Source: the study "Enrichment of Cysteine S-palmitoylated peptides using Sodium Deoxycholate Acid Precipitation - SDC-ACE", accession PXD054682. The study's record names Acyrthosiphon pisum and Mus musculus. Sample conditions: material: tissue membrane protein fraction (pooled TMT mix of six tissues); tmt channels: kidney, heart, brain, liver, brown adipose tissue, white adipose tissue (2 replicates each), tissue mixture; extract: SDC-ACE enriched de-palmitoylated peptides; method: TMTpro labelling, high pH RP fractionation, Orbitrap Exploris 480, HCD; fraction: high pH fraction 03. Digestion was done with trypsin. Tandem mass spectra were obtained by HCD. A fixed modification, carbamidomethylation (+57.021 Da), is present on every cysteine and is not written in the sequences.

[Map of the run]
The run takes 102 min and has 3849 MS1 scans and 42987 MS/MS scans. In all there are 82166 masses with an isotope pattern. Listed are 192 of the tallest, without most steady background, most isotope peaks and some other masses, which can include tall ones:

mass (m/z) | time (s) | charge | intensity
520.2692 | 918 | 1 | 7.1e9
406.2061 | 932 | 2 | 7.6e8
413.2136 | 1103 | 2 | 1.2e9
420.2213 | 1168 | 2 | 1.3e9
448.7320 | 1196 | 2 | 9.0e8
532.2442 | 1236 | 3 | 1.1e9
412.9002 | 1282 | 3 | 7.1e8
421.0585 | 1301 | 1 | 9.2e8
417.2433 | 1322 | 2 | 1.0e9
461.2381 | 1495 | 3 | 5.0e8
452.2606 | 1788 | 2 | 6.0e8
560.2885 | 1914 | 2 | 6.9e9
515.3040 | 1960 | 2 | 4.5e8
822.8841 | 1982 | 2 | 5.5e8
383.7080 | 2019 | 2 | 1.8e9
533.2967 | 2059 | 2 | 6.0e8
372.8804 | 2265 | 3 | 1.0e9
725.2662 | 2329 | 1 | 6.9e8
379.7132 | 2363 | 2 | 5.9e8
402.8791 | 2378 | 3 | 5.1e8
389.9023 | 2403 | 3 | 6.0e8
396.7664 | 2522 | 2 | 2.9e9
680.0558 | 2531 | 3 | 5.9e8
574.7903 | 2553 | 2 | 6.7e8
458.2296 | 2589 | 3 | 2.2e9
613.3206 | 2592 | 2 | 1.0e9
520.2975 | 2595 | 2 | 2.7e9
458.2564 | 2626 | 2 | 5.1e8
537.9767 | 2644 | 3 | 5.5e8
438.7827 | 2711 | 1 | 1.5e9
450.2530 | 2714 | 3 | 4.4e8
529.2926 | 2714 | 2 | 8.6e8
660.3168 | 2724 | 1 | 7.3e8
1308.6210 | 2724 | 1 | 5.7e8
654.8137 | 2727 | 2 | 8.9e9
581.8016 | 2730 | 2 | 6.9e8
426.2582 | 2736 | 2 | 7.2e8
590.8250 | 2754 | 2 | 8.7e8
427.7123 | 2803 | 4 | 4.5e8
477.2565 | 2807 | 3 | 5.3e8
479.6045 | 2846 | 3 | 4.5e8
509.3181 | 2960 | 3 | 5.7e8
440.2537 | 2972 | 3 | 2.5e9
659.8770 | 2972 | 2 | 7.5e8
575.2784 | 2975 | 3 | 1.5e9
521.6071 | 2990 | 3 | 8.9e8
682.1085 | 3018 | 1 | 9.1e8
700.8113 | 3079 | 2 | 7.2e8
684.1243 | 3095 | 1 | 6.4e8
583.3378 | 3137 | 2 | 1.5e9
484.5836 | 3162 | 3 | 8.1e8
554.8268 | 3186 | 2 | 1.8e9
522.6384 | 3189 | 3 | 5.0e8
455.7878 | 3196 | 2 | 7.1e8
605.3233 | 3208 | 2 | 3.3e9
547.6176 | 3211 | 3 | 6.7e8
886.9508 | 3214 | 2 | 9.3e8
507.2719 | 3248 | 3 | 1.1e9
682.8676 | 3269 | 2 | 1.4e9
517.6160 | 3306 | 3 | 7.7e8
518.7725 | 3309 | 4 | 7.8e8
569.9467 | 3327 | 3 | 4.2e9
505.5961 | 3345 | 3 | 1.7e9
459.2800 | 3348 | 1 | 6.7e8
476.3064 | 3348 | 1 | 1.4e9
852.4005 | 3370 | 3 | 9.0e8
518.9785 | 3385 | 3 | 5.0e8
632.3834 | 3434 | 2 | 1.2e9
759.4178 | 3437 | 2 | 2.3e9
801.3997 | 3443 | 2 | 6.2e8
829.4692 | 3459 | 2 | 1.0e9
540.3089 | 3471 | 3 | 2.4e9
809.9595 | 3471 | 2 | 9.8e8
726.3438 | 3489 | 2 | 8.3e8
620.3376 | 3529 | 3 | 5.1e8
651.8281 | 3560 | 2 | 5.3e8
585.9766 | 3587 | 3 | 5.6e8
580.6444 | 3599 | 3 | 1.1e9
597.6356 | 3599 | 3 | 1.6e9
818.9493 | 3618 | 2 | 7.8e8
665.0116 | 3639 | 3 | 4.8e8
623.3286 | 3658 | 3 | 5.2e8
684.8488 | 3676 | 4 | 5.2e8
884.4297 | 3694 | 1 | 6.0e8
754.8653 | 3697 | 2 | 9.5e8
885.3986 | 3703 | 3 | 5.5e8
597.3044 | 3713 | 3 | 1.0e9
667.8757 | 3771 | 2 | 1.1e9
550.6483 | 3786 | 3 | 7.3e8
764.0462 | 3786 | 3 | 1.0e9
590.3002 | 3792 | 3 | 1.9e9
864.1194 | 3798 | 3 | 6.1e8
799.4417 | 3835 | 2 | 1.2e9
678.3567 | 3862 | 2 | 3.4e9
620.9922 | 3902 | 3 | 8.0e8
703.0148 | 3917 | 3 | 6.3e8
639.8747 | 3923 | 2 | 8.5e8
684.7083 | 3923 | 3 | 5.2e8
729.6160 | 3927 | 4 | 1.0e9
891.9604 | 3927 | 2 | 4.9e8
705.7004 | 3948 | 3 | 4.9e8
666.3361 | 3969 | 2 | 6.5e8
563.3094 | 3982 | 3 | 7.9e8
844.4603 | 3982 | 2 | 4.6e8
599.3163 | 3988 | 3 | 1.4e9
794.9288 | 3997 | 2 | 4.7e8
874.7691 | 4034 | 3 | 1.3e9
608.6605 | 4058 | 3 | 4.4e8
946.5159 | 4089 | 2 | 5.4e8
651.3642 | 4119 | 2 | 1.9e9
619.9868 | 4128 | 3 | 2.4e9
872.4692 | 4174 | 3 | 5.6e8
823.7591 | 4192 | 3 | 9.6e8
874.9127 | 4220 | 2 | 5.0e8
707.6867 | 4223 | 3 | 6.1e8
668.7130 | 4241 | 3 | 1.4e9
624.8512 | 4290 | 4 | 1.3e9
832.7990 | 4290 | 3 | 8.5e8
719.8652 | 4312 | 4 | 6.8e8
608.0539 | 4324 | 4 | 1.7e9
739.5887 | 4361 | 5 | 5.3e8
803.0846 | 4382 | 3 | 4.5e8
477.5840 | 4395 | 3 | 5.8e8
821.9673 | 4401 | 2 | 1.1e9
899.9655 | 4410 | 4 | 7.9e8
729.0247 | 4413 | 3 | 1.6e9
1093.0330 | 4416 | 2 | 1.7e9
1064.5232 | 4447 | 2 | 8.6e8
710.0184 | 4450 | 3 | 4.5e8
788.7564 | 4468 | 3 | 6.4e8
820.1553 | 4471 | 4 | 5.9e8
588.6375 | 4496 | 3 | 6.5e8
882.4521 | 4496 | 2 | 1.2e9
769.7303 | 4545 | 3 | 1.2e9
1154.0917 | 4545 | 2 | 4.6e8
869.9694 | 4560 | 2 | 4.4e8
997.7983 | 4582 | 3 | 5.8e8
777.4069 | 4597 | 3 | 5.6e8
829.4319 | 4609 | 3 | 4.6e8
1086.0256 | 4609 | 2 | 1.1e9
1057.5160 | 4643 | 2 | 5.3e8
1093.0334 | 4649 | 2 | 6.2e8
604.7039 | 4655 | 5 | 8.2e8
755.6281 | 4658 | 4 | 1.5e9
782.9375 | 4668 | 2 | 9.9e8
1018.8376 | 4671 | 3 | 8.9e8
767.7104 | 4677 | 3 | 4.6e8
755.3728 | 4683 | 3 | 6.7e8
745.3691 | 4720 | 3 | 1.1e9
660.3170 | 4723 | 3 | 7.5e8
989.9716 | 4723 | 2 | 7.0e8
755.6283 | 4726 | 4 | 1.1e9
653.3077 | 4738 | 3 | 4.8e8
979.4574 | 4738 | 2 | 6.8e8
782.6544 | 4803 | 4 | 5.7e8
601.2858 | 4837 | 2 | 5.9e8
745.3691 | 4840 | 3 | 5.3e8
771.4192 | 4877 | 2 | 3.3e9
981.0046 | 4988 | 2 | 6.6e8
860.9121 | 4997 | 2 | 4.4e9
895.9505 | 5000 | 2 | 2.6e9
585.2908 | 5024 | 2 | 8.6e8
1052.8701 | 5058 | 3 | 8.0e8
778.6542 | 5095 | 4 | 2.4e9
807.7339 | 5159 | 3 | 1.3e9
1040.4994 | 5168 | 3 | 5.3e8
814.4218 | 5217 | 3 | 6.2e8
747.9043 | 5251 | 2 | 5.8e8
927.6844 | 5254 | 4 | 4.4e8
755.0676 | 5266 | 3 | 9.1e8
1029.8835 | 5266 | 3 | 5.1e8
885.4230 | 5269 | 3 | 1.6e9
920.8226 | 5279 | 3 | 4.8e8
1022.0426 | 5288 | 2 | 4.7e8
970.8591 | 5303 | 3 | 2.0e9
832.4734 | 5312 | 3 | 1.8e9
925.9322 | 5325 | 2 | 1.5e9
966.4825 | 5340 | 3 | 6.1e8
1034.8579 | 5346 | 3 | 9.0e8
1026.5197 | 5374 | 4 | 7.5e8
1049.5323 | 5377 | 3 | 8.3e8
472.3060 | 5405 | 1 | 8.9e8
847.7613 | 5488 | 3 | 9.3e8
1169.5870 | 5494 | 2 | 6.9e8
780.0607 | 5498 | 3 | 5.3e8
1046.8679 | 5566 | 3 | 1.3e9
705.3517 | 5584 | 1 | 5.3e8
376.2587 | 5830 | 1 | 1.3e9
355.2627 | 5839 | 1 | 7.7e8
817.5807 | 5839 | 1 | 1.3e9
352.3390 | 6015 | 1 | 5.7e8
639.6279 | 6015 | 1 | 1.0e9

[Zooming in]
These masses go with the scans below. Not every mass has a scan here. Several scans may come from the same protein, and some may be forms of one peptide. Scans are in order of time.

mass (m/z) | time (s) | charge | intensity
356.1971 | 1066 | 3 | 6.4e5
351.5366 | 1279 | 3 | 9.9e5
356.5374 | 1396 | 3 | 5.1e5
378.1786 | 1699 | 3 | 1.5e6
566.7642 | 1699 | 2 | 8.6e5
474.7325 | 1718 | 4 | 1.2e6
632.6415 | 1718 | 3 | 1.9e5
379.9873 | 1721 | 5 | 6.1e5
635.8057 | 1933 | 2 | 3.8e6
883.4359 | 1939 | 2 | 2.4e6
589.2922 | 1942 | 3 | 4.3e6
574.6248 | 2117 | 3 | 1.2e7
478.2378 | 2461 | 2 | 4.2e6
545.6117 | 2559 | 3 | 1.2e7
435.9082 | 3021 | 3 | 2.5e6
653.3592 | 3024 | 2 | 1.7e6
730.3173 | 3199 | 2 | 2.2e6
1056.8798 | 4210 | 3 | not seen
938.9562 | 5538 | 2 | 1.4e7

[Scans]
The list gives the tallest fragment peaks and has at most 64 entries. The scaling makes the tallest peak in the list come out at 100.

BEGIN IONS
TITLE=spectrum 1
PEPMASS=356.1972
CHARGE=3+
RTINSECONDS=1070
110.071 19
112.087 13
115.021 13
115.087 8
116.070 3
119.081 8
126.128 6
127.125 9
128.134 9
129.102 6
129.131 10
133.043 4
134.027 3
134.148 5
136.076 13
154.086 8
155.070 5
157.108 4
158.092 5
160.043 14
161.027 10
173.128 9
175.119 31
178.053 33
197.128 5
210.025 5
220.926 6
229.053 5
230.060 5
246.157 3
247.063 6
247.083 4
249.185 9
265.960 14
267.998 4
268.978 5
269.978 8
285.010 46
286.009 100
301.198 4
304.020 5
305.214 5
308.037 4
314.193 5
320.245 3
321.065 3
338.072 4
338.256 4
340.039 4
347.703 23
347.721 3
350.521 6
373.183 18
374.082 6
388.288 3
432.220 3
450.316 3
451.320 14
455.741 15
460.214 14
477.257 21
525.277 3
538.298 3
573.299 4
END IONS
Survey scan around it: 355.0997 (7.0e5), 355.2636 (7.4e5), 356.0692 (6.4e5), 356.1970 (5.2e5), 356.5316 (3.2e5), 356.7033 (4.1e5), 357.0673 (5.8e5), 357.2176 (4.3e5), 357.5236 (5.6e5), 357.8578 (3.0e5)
Fragment assignments: {"y1": 175.119, "y5²⁺": 347.703, "y7²⁺": 455.741, "b3": 373.183, "b4": 460.214, "b5": 573.299, "y1-H2O": 157.108, "y1-NH3": 158.092, "y2-NH3": 314.193, "y3-NH3": 477.257, "a4": 432.220, "precursor-NH3³⁺": 350.521, "immonium R-NH3": 112.087, "immonium Y": 136.076}
Top candidate: RTDSLYRR
P(correct): 99%
Protein: NHS-like protein 2 (Nhsl2, B1AXH1)

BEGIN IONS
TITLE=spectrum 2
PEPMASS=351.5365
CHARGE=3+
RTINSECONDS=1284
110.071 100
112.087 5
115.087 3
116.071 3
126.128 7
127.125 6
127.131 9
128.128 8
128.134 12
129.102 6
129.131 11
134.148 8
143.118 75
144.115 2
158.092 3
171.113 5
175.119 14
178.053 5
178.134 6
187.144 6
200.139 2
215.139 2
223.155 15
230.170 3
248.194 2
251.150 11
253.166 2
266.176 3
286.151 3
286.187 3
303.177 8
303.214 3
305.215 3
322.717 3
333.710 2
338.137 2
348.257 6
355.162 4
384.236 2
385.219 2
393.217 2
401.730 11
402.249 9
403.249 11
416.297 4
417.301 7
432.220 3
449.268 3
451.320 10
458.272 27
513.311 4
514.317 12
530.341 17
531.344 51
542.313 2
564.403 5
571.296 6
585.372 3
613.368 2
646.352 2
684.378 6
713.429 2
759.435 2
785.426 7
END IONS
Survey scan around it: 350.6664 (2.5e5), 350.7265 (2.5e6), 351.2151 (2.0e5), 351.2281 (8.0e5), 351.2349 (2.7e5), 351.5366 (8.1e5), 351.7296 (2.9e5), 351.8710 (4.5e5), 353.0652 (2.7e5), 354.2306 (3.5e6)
Fragment assignments: {"y1": 175.119, "y2": 303.177, "y3": 432.220, "y6²⁺": 401.730, "y7²⁺": 458.272, "b2": 251.150, "y1-NH3": 158.092, "y2-NH3": 286.151, "y4-NH3": 571.296, "y5-NH3": 684.378, "y6-NH3": 785.426, "y6-NH3²⁺": 393.217, "y7-H2O²⁺": 449.268, "a2": 223.155, "immonium H": 110.071, "immonium R-NH3": 112.087}
Top candidate: HLTLREQR
P(correct): 85%
Also possible: another sequence or form, probability 15%
Protein: Signal transducer and activator of transcription 3 (Stat3, P42227)

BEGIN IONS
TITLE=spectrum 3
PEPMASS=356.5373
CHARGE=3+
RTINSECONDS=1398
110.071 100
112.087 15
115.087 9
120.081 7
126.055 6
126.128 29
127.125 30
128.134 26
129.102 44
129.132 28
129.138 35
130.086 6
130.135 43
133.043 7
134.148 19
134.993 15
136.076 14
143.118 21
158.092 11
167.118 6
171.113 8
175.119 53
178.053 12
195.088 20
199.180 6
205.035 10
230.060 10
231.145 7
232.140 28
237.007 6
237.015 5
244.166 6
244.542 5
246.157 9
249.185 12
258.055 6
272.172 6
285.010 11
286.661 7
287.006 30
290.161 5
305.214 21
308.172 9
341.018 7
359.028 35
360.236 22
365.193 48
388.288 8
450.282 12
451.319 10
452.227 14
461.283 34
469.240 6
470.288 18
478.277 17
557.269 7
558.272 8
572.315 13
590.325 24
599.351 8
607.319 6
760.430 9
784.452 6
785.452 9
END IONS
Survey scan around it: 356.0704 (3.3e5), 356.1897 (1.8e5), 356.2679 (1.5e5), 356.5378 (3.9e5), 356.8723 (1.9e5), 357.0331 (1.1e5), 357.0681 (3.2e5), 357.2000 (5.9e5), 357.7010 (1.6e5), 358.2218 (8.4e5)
Fragment assignments: {"y1": 175.119, "y2": 232.140, "y3": 360.236, "y4": 461.283, "y4²⁺": 231.145, "y5": 590.325, "y7": 760.430, "b2": 195.088, "b3": 308.172, "b4": 365.193, "b5": 478.277, "b6": 607.319, "y1-NH3": 158.092, "y5-H2O": 572.315, "y5-H2O²⁺": 286.661, "b3-H2O": 290.161, "a5": 450.282, "immonium H": 110.071, "immonium R-NH3": 112.087}
Top candidate: HGLGIETKGR
P(correct): 99%
Protein: Junctophilin-2 (Jph2, Q9ET78)

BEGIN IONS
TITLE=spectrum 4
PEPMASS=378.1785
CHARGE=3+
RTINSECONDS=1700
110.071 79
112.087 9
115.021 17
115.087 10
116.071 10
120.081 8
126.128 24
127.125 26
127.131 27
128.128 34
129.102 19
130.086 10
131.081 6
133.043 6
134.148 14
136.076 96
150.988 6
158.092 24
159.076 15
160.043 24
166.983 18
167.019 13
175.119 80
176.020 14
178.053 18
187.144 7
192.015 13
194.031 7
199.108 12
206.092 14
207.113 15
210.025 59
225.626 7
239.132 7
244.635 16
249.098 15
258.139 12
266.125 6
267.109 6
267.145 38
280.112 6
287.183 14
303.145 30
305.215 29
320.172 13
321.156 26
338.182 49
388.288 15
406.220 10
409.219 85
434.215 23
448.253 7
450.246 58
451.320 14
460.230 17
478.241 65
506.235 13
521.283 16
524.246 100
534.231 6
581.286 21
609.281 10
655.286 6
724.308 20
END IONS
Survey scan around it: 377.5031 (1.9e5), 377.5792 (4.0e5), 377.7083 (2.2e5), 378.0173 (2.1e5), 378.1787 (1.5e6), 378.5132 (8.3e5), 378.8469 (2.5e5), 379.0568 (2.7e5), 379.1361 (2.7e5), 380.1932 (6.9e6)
Fragment assignments: {"y1": 175.119, "y2": 338.182, "y3": 409.219, "y4": 524.246, "y5": 655.286, "b2": 320.172, "b4": 478.241, "b5": 609.281, "b6": 724.308, "y1-NH3": 158.092, "y2-NH3": 321.156, "y4-H2O": 506.235, "b2-NH3": 303.145, "b4-H2O": 460.230, "a4": 450.246, "a5": 581.286, "int(GT-CO)": 131.081, "int(GT)": 159.076, "immonium R-NH3": 112.087, "immonium Y": 136.076}
Top candidate: YRGTMDAYR
P(correct): 99%
Protein: Putative mitochondrial transporter UCP3 (Ucp3, P56501)

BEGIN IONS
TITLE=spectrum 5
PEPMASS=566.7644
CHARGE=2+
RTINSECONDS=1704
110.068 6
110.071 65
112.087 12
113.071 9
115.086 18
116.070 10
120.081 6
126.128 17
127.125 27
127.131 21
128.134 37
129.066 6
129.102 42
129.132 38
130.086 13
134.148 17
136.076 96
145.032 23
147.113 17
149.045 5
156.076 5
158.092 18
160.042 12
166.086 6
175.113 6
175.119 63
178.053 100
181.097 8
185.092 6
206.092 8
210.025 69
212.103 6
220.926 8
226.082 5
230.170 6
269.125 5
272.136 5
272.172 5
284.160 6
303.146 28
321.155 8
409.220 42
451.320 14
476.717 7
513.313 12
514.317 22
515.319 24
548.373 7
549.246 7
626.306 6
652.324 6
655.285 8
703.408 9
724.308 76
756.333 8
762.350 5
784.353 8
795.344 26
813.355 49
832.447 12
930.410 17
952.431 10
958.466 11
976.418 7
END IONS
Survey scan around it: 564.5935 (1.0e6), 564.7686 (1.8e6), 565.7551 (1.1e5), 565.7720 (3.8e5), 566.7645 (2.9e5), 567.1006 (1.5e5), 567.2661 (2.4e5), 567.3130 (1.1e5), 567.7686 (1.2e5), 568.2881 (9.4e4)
The same neutral mass as scan 4, at another charge and at about the same time. Shared peaks include that scan's b6, y1, y3 and y5.
Fragment assignments: {"y1": 175.119, "y3": 409.220, "y5": 655.285, "y6": 756.333, "y7": 813.355, "b6": 724.308, "b7": 795.344, "y1-NH3": 158.092, "y2-NH3": 321.155, "y8-NH3": 952.431, "y8-NH3²⁺": 476.717, "b2-NH3": 303.146, "immonium R-NH3": 112.087, "immonium Y": 136.076}
Top candidate: YRGTMDAYR
P(correct): 99%
Protein: Putative mitochondrial transporter UCP3 (Ucp3, P56501)

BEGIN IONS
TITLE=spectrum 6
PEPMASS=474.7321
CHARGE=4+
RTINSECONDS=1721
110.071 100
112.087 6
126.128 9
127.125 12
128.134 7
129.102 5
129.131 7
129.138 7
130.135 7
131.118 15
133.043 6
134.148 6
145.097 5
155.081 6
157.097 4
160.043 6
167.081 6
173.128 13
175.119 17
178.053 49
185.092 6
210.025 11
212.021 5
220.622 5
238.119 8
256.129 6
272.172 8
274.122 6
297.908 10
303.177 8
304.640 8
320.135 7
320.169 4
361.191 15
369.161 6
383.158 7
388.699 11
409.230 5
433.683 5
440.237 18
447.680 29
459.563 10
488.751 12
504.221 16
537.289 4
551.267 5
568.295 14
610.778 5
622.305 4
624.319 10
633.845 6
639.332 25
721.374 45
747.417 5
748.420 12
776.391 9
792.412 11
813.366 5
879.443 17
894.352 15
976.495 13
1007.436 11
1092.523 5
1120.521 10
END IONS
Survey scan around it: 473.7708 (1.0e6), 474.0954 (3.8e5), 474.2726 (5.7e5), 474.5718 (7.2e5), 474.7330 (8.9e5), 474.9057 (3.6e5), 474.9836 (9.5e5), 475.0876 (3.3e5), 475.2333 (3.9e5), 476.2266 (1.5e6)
Fragment assignments: {"y1": 175.119, "y2": 303.177, "y3": 440.237, "y3²⁺": 220.622, "y4": 568.295, "y5": 639.332, "y5²⁺": 320.169, "y6": 776.391, "y6²⁺": 388.699, "b3": 320.135, "b6²⁺": 383.158, "b7": 894.352, "b7²⁺": 447.680, "b8": 1007.436, "b8²⁺": 504.221, "b9": 1120.521, "y4-NH3": 551.267, "y5-NH3": 622.305, "a2": 155.081, "a9": 1092.523, "immonium H": 110.071, "immonium R-NH3": 112.087, "immonium C(cam)": 133.043}
Top candidate: [-17.0265]-QAHRCEELLHAQHQR
P(correct): 99%
Protein: Coiled-coil domain-containing protein 91 (Ccdc91, Q9D8L5)
Probable co-eluting peptide: LCTAPSAPSQHPR [z=3] - y2 272.172, b2 274.122, y3 409.230, y4 537.289, y5 624.319, y6 721.374, y7 792.412, y8 879.443, y9 976.495

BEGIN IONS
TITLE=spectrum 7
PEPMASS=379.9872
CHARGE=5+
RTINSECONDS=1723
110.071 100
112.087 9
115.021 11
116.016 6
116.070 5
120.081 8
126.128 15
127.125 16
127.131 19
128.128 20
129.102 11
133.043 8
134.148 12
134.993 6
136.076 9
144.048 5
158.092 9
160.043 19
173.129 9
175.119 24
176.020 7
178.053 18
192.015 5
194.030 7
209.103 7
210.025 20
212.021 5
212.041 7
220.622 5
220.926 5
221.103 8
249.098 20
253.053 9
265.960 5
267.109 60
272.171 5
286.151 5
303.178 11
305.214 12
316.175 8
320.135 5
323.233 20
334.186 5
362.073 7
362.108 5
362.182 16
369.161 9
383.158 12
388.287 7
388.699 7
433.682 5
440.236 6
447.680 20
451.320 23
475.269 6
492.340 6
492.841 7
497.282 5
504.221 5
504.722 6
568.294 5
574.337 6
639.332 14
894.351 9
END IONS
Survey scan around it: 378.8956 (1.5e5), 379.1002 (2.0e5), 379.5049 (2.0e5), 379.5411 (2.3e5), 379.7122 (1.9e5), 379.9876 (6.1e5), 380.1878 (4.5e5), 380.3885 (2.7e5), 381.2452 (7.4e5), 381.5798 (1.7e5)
Same neutral mass as scan 6, at another charge and at about the same time. Recurring here: that scan's b8²⁺, y1, y2, y3, y3²⁺, y4, y5 and y6²⁺.
Fragment assignments: {"y1": 175.119, "y2": 303.178, "y3": 440.236, "y3²⁺": 220.622, "y4": 568.294, "y5": 639.332, "y6²⁺": 388.699, "b3": 320.135, "b6²⁺": 383.158, "b7": 894.351, "b7²⁺": 447.680, "b8²⁺": 504.221, "y1-NH3": 158.092, "y2-NH3": 286.151, "immonium H": 110.071, "immonium R-NH3": 112.087, "immonium C(cam)": 133.043, "b8²⁺ isotope": 504.722}
Top candidate: [-17.0265]-QAHRCEELLHAQHQR
P(correct): 99%
Protein: Coiled-coil domain-containing protein 91 (Ccdc91, Q9D8L5)

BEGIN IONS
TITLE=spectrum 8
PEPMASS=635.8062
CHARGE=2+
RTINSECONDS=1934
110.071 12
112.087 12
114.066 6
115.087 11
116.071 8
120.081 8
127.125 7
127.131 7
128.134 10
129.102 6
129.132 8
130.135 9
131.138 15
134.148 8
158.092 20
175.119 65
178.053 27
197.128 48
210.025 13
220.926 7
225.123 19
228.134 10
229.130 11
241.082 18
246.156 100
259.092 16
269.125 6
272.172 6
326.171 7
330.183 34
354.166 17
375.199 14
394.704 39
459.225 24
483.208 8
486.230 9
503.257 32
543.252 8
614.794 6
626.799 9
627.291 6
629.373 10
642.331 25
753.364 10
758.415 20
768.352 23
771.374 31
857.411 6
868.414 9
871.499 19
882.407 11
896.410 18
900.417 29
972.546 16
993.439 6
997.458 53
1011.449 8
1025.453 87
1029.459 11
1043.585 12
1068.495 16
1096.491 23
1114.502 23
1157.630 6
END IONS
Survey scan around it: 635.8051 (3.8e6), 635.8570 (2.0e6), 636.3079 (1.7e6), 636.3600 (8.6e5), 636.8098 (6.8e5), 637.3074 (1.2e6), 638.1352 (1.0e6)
Fragment assignments: {"y1": 175.119, "y2": 246.156, "y3": 375.199, "y4": 503.257, "y5²⁺": 330.183, "y6²⁺": 394.704, "y7²⁺": 459.225, "b2": 225.123, "b3": 354.166, "b4": 483.208, "b6": 768.352, "b7": 896.410, "b8": 1025.453, "b9": 1096.491, "y1-NH3": 158.092, "y2-NH3": 229.130, "y4-NH3": 486.230, "y5-NH3": 642.331, "y6-NH3": 771.374, "y7-NH3": 900.417, "y8-NH3": 1029.459, "a2": 197.128, "a3": 326.171, "a7": 868.414, "a8": 997.458, "a9": 1068.495, "precursor-H2O²⁺": 626.799, "precursor-NH3²⁺": 627.291, "int(EE-H2O)": 241.082, "int(EE)": 259.092, "int(EERQ)": 543.252, "immonium R-NH3": 112.087}
Top candidate: [-17.0265]-QLEEERQEAR
P(correct): 99%
Protein: Trafficking protein particle complex subunit 9 (Trappc9, Q3U0M1)
Probable co-eluting peptide: INATLETKQPR [z=2] - b2 228.134, y2 272.172, y5 629.373, y6 758.415, y7 871.499, y8 972.546, y9 1043.585, y10 1157.630

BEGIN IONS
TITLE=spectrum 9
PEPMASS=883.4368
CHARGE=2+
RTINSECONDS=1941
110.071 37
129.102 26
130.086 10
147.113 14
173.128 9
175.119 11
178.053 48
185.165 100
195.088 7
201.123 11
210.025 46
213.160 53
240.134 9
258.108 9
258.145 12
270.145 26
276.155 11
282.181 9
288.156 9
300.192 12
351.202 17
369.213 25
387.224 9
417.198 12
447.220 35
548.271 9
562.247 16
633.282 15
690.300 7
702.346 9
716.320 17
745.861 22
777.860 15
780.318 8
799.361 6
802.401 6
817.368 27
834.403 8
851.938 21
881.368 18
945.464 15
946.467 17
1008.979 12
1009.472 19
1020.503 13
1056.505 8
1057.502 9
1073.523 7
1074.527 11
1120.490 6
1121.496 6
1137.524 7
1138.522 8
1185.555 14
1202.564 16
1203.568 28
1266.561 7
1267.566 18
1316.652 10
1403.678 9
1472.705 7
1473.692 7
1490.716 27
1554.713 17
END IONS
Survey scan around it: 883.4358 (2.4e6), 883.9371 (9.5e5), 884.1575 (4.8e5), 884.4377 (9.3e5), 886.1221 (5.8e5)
Fragment assignments: {"y1": 147.113, "y2": 276.155, "y4": 447.220, "y5": 562.247, "y6": 633.282, "y7": 780.318, "y8": 881.368, "y10": 1137.524, "y11": 1266.561, "b2": 213.160, "b3": 300.192, "b4": 387.224, "b14": 1490.716, "b14²⁺": 745.861, "y1-H2O": 129.102, "y1-NH3": 130.086, "y2-H2O": 258.145, "y7-CH4SO": 716.320, "y8-CH4SO": 817.368, "y9-CH4SO": 945.464, "y10-CH4SO": 1073.523, "y10-NH3": 1120.490, "y11-CH4SO": 1202.564, "b3-H2O": 282.181, "b4-H2O": 369.213, "b14-H2O": 1472.705, "b14-NH3": 1473.692, "a2": 185.165, "int(IS-CO)": 173.128, "int(IS)": 201.123, "int(EQ)": 258.108, "int(ISS-H2O)": 270.145, "int(ISS)": 288.156, "int(SSIE)": 417.198, "y9-CH4SO isotope": 946.467, "y10-NH3 isotope": 1121.496, "y10 isotope": 1138.522}
Top candidate: VISSIEQKTM[+15.9949]ADGNEK
P(correct): 99%
Protein: 14-3-3 protein eta (Ywhah, P68510)

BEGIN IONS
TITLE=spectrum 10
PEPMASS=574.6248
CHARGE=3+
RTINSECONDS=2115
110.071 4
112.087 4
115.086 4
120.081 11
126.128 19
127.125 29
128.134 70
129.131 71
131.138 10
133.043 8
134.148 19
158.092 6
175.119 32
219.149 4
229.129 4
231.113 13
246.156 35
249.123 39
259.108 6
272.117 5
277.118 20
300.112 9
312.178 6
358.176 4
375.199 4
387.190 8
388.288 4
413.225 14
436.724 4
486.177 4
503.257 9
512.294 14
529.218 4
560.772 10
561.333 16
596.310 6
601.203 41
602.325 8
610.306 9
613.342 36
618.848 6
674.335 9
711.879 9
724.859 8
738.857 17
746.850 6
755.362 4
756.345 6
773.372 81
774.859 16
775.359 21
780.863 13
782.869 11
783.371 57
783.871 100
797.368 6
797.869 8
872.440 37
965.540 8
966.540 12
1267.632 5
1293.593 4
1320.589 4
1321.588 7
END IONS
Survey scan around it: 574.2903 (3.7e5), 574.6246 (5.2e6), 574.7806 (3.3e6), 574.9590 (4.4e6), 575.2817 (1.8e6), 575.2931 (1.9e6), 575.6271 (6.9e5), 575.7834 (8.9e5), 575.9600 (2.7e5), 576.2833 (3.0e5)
Fragment assignments: none made
Top candidate: unassigned
Part of the spectrum fits: EFVCTVTHR [z=2] - y1 175.119, b2 277.118, y2 312.178, y3 413.225, y4 512.294, y5 613.342, y6 773.372, y7 872.440

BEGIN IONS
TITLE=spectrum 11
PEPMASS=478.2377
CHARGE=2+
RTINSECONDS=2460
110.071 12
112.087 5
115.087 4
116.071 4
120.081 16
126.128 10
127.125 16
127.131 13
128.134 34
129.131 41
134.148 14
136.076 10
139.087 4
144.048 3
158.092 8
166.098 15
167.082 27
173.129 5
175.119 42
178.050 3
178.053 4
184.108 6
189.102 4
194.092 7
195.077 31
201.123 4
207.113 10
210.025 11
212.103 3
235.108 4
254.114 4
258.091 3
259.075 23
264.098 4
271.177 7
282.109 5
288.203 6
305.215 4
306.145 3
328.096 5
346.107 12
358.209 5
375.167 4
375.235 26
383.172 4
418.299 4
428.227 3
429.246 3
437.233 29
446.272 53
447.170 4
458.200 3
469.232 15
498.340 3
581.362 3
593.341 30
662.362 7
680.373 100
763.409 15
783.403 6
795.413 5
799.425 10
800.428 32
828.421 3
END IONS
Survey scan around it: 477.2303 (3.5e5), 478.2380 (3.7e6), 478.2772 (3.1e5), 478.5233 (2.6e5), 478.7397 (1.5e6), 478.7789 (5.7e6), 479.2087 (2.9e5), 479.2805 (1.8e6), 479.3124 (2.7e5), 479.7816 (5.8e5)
Fragment assignments: {"y1": 175.119, "y2": 288.203, "y3": 375.235, "y4": 446.272, "y5": 593.341, "y6": 680.373, "y1-NH3": 158.092, "y2-NH3": 271.177, "y3-NH3": 358.209, "y4-NH3": 429.246, "y6-H2O": 662.362, "y7-CH4SO": 763.409, "b2-CH4SO": 212.103, "b2-H2O": 258.091, "b2-NH3": 259.075, "b3-NH3": 346.107, "precursor-H2O²⁺": 469.232, "int(SI-CO)": 173.129, "int(SI)": 201.123, "int(SF-CO)": 207.113, "int(SF)": 235.108, "int(SFA)": 306.145, "immonium R-NH3": 112.087, "immonium F": 120.081}
Top candidate: QM[+15.9949]SFASIR
P(correct): 99%
Protein: Putative mitochondrial transporter UCP3 (Ucp3, P56501)

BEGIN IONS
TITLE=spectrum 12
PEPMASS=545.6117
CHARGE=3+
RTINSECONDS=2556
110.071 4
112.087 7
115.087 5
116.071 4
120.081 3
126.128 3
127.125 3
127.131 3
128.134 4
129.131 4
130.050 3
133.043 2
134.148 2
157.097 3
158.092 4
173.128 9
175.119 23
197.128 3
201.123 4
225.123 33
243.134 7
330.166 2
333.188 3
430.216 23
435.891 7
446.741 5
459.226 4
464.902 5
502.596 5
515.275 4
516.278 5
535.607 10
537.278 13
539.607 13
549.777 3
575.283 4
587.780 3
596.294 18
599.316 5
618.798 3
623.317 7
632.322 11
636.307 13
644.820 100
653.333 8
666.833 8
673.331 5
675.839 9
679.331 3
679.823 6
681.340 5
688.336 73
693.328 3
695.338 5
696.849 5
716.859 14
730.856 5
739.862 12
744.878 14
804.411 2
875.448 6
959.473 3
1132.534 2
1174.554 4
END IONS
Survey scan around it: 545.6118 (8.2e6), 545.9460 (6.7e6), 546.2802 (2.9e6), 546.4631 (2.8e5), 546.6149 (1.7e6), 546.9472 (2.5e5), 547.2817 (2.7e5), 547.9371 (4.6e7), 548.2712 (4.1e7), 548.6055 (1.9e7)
Fragment assignments: {"y1": 175.119, "y3": 333.188, "y5": 537.278, "y8²⁺": 446.741, "y11²⁺": 653.333, "y11³⁺": 435.891, "y12²⁺": 696.849, "y12³⁺": 464.902, "y13³⁺": 502.596, "b1": 130.050, "b2": 243.134, "b3": 330.166, "b9²⁺": 549.777, "b12²⁺": 695.338, "b13²⁺": 730.856, "y1-NH3": 158.092, "y7-NH3": 804.411, "y8-NH3": 875.448, "y9-NH3²⁺": 516.278, "y10-NH3²⁺": 596.294, "y11-NH3²⁺": 644.820, "y12-NH3²⁺": 688.336, "y13-NH3²⁺": 744.878, "b2-H2O": 225.123, "precursor-H2O³⁺": 539.607, "int(LS-CO)": 173.128, "int(LS)": 201.123, "immonium R-NH3": 112.087, "immonium F": 120.081, "immonium C(cam)": 133.043}
Top candidate: [+42.0106]-SLSPCRAQRGFSAR
P(correct): 99%

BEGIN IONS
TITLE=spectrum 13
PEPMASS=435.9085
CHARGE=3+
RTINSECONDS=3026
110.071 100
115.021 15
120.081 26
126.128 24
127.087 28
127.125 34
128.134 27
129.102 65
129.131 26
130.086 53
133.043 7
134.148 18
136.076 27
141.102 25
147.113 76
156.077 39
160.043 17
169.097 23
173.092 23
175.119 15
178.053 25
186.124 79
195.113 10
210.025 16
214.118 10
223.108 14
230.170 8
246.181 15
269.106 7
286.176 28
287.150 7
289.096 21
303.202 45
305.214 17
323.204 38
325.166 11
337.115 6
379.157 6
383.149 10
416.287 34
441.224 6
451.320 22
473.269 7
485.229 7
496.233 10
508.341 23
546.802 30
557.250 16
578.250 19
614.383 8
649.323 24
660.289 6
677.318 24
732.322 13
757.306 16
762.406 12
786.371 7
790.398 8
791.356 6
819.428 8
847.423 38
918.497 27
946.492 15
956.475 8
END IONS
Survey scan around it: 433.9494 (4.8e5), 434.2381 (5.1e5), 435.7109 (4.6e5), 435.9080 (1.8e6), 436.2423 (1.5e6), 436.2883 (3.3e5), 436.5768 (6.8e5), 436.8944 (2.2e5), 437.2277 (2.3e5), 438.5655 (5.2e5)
Fragment assignments: {"y1": 147.113, "y2": 246.181, "y3": 303.202, "y4": 416.287, "y8²⁺": 473.269, "y9²⁺": 546.802, "b2": 214.118, "b5": 677.318, "b6": 791.356, "y1-H2O": 129.102, "y1-NH3": 130.086, "y3-NH3": 286.176, "b5-NH3": 660.289, "a2": 186.124, "a5": 649.323, "int(FRCN)": 578.250, "immonium F": 120.081, "immonium C(cam)": 133.043}
Top candidate: NVFRCNVIGVK
P(correct): 99%
Protein: Mitochondrial Rho GTPase 1 (Rhot1, Q8BG51)

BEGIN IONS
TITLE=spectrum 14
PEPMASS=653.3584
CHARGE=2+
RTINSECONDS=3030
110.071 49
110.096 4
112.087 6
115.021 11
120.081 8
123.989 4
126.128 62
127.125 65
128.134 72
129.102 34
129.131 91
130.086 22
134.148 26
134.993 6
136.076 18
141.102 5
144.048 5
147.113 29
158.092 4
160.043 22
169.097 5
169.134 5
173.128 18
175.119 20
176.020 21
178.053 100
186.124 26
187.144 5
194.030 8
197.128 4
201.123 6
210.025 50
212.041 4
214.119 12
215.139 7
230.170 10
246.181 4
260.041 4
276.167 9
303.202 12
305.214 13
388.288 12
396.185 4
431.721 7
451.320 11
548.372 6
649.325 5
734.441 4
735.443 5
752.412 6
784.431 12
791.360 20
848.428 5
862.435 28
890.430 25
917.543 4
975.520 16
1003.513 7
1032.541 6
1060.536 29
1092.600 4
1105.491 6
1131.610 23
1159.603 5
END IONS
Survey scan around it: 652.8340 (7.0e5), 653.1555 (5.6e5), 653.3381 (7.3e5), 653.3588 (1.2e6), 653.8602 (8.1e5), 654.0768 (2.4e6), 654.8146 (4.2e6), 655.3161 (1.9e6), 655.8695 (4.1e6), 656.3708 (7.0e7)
Same neutral mass as scan 13, in a different charge state and at about the same time. Recurring here: scan 13's b2, b6, y1, y2 and y3.
Fragment assignments: {"y1": 147.113, "y2": 246.181, "y3": 303.202, "y9": 1092.600, "b2": 214.119, "b6": 791.360, "b6²⁺": 396.185, "b7": 890.430, "b8": 1003.513, "b9": 1060.536, "b10": 1159.603, "y1-H2O": 129.102, "y1-NH3": 130.086, "a2": 186.124, "a7": 862.435, "a8": 975.520, "a9": 1032.541, "a10": 1131.610, "immonium R-NH3": 112.087, "immonium F": 120.081}
Top candidate: NVFRCNVIGVK
P(correct): 99%
Protein: Mitochondrial Rho GTPase 1 (Rhot1, Q8BG51)

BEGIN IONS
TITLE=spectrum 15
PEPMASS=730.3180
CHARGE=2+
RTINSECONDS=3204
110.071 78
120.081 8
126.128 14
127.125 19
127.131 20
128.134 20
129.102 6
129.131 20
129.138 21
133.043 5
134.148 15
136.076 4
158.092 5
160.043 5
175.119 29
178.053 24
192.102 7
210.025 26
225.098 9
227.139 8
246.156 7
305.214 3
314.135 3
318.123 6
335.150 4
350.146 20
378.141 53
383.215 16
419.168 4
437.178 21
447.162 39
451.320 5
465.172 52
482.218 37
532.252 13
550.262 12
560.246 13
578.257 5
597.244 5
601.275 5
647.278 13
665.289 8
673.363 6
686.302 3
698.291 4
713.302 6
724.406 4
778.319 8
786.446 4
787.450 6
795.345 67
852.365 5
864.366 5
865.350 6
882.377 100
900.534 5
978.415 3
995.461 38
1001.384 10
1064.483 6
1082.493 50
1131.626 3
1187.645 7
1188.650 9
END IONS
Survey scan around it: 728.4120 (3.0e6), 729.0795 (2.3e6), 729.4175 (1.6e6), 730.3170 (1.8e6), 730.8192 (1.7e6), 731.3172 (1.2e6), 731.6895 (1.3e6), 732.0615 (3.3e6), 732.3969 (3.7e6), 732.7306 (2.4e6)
Fragment assignments: {"y1": 175.119, "y2": 335.150, "y3": 482.218, "y4": 597.244, "y5": 698.291, "y6": 795.345, "y7": 882.377, "y8": 995.461, "y9": 1082.493, "b3": 378.141, "b4": 465.172, "b5": 578.257, "b6": 665.289, "b9": 978.415, "y1-NH3": 158.092, "y2-NH3": 318.123, "y6-NH3": 778.319, "y7-H2O": 864.366, "y7-NH3": 865.350, "y9-H2O": 1064.483, "y10-H2O²⁺": 601.275, "b4-H2O": 447.162, "b5-H2O": 560.246, "b6-H2O": 647.278, "a3": 350.146, "a4": 437.178, "a5": 550.262, "int(HS)": 225.098, "int(PTD)": 314.135, "immonium H": 110.071, "immonium F": 120.081, "immonium C(cam)": 133.043}
Top candidate: [-17.0265]-QEHSISPTDFCR
P(correct): 99%
Protein: Mitochondrial Rho GTPase 1 (Rhot1, Q8BG51)

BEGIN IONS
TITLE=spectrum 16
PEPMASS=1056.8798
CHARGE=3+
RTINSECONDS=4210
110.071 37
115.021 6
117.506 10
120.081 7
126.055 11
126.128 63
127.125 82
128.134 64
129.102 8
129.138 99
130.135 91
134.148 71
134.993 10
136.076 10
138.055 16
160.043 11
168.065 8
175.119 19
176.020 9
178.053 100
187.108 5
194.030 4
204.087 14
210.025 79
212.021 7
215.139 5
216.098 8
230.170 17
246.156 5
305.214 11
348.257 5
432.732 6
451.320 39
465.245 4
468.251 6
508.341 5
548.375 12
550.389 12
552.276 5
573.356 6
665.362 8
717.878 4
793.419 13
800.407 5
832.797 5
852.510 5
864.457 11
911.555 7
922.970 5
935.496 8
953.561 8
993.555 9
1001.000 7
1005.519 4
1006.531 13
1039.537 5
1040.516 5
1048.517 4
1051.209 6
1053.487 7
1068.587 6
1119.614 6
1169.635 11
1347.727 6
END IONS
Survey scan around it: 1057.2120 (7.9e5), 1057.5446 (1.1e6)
Fragment assignments: none made
Top candidate: not identified

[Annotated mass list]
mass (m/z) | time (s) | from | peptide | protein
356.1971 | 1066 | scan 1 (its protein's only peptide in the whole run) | RTDSLYRR | Nhsl2 (rests on one peptide)
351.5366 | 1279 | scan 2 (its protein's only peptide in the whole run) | HLTLREQR | Stat3 (rests on one peptide)
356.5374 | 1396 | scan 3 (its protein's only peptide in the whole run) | HGLGIETKGR | Jph2 (rests on one peptide)
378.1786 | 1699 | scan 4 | YRGTMDAYR | Ucp3
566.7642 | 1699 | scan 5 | YRGTMDAYR | Ucp3
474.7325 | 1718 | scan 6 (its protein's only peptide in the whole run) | [-17.0265]-QAHRCEELLHAQHQR | Ccdc91 (rests on one peptide)
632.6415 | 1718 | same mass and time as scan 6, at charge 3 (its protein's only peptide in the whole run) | [-17.0265]-QAHRCEELLHAQHQR | Ccdc91 (rests on one peptide)
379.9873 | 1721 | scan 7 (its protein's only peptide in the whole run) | [-17.0265]-QAHRCEELLHAQHQR | Ccdc91 (rests on one peptide)
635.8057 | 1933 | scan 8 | [-17.0265]-QLEEERQEAR | Trappc9
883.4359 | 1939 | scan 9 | VISSIEQKTM[+15.9949]ADGNEK | Ywhah
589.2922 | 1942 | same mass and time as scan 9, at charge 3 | VISSIEQKTM[+15.9949]ADGNEK | Ywhah
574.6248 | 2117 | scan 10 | no label | -
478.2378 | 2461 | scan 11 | QM[+15.9949]SFASIR | Ucp3
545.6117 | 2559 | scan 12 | [+42.0106]-SLSPCRAQRGFSAR | -
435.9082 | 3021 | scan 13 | NVFRCNVIGVK | Rhot1
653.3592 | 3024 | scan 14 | NVFRCNVIGVK | Rhot1
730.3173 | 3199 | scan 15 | [-17.0265]-QEHSISPTDFCR | Rhot1
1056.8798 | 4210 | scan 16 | no label | -
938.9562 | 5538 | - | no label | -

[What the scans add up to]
- Scans 4, 5 and 11: 2 peptides of Putative mitochondrial transporter UCP3 (Ucp3, P56501). These scans cover residues 85-92 and 155-163 of its 308 residues.
- Scans 13, 14 and 15: 2 peptides of Mitochondrial Rho GTPase 1 (Rhot1, Q8BG51). These scans cover residues 430-440 and 549-560 of its 631 residues.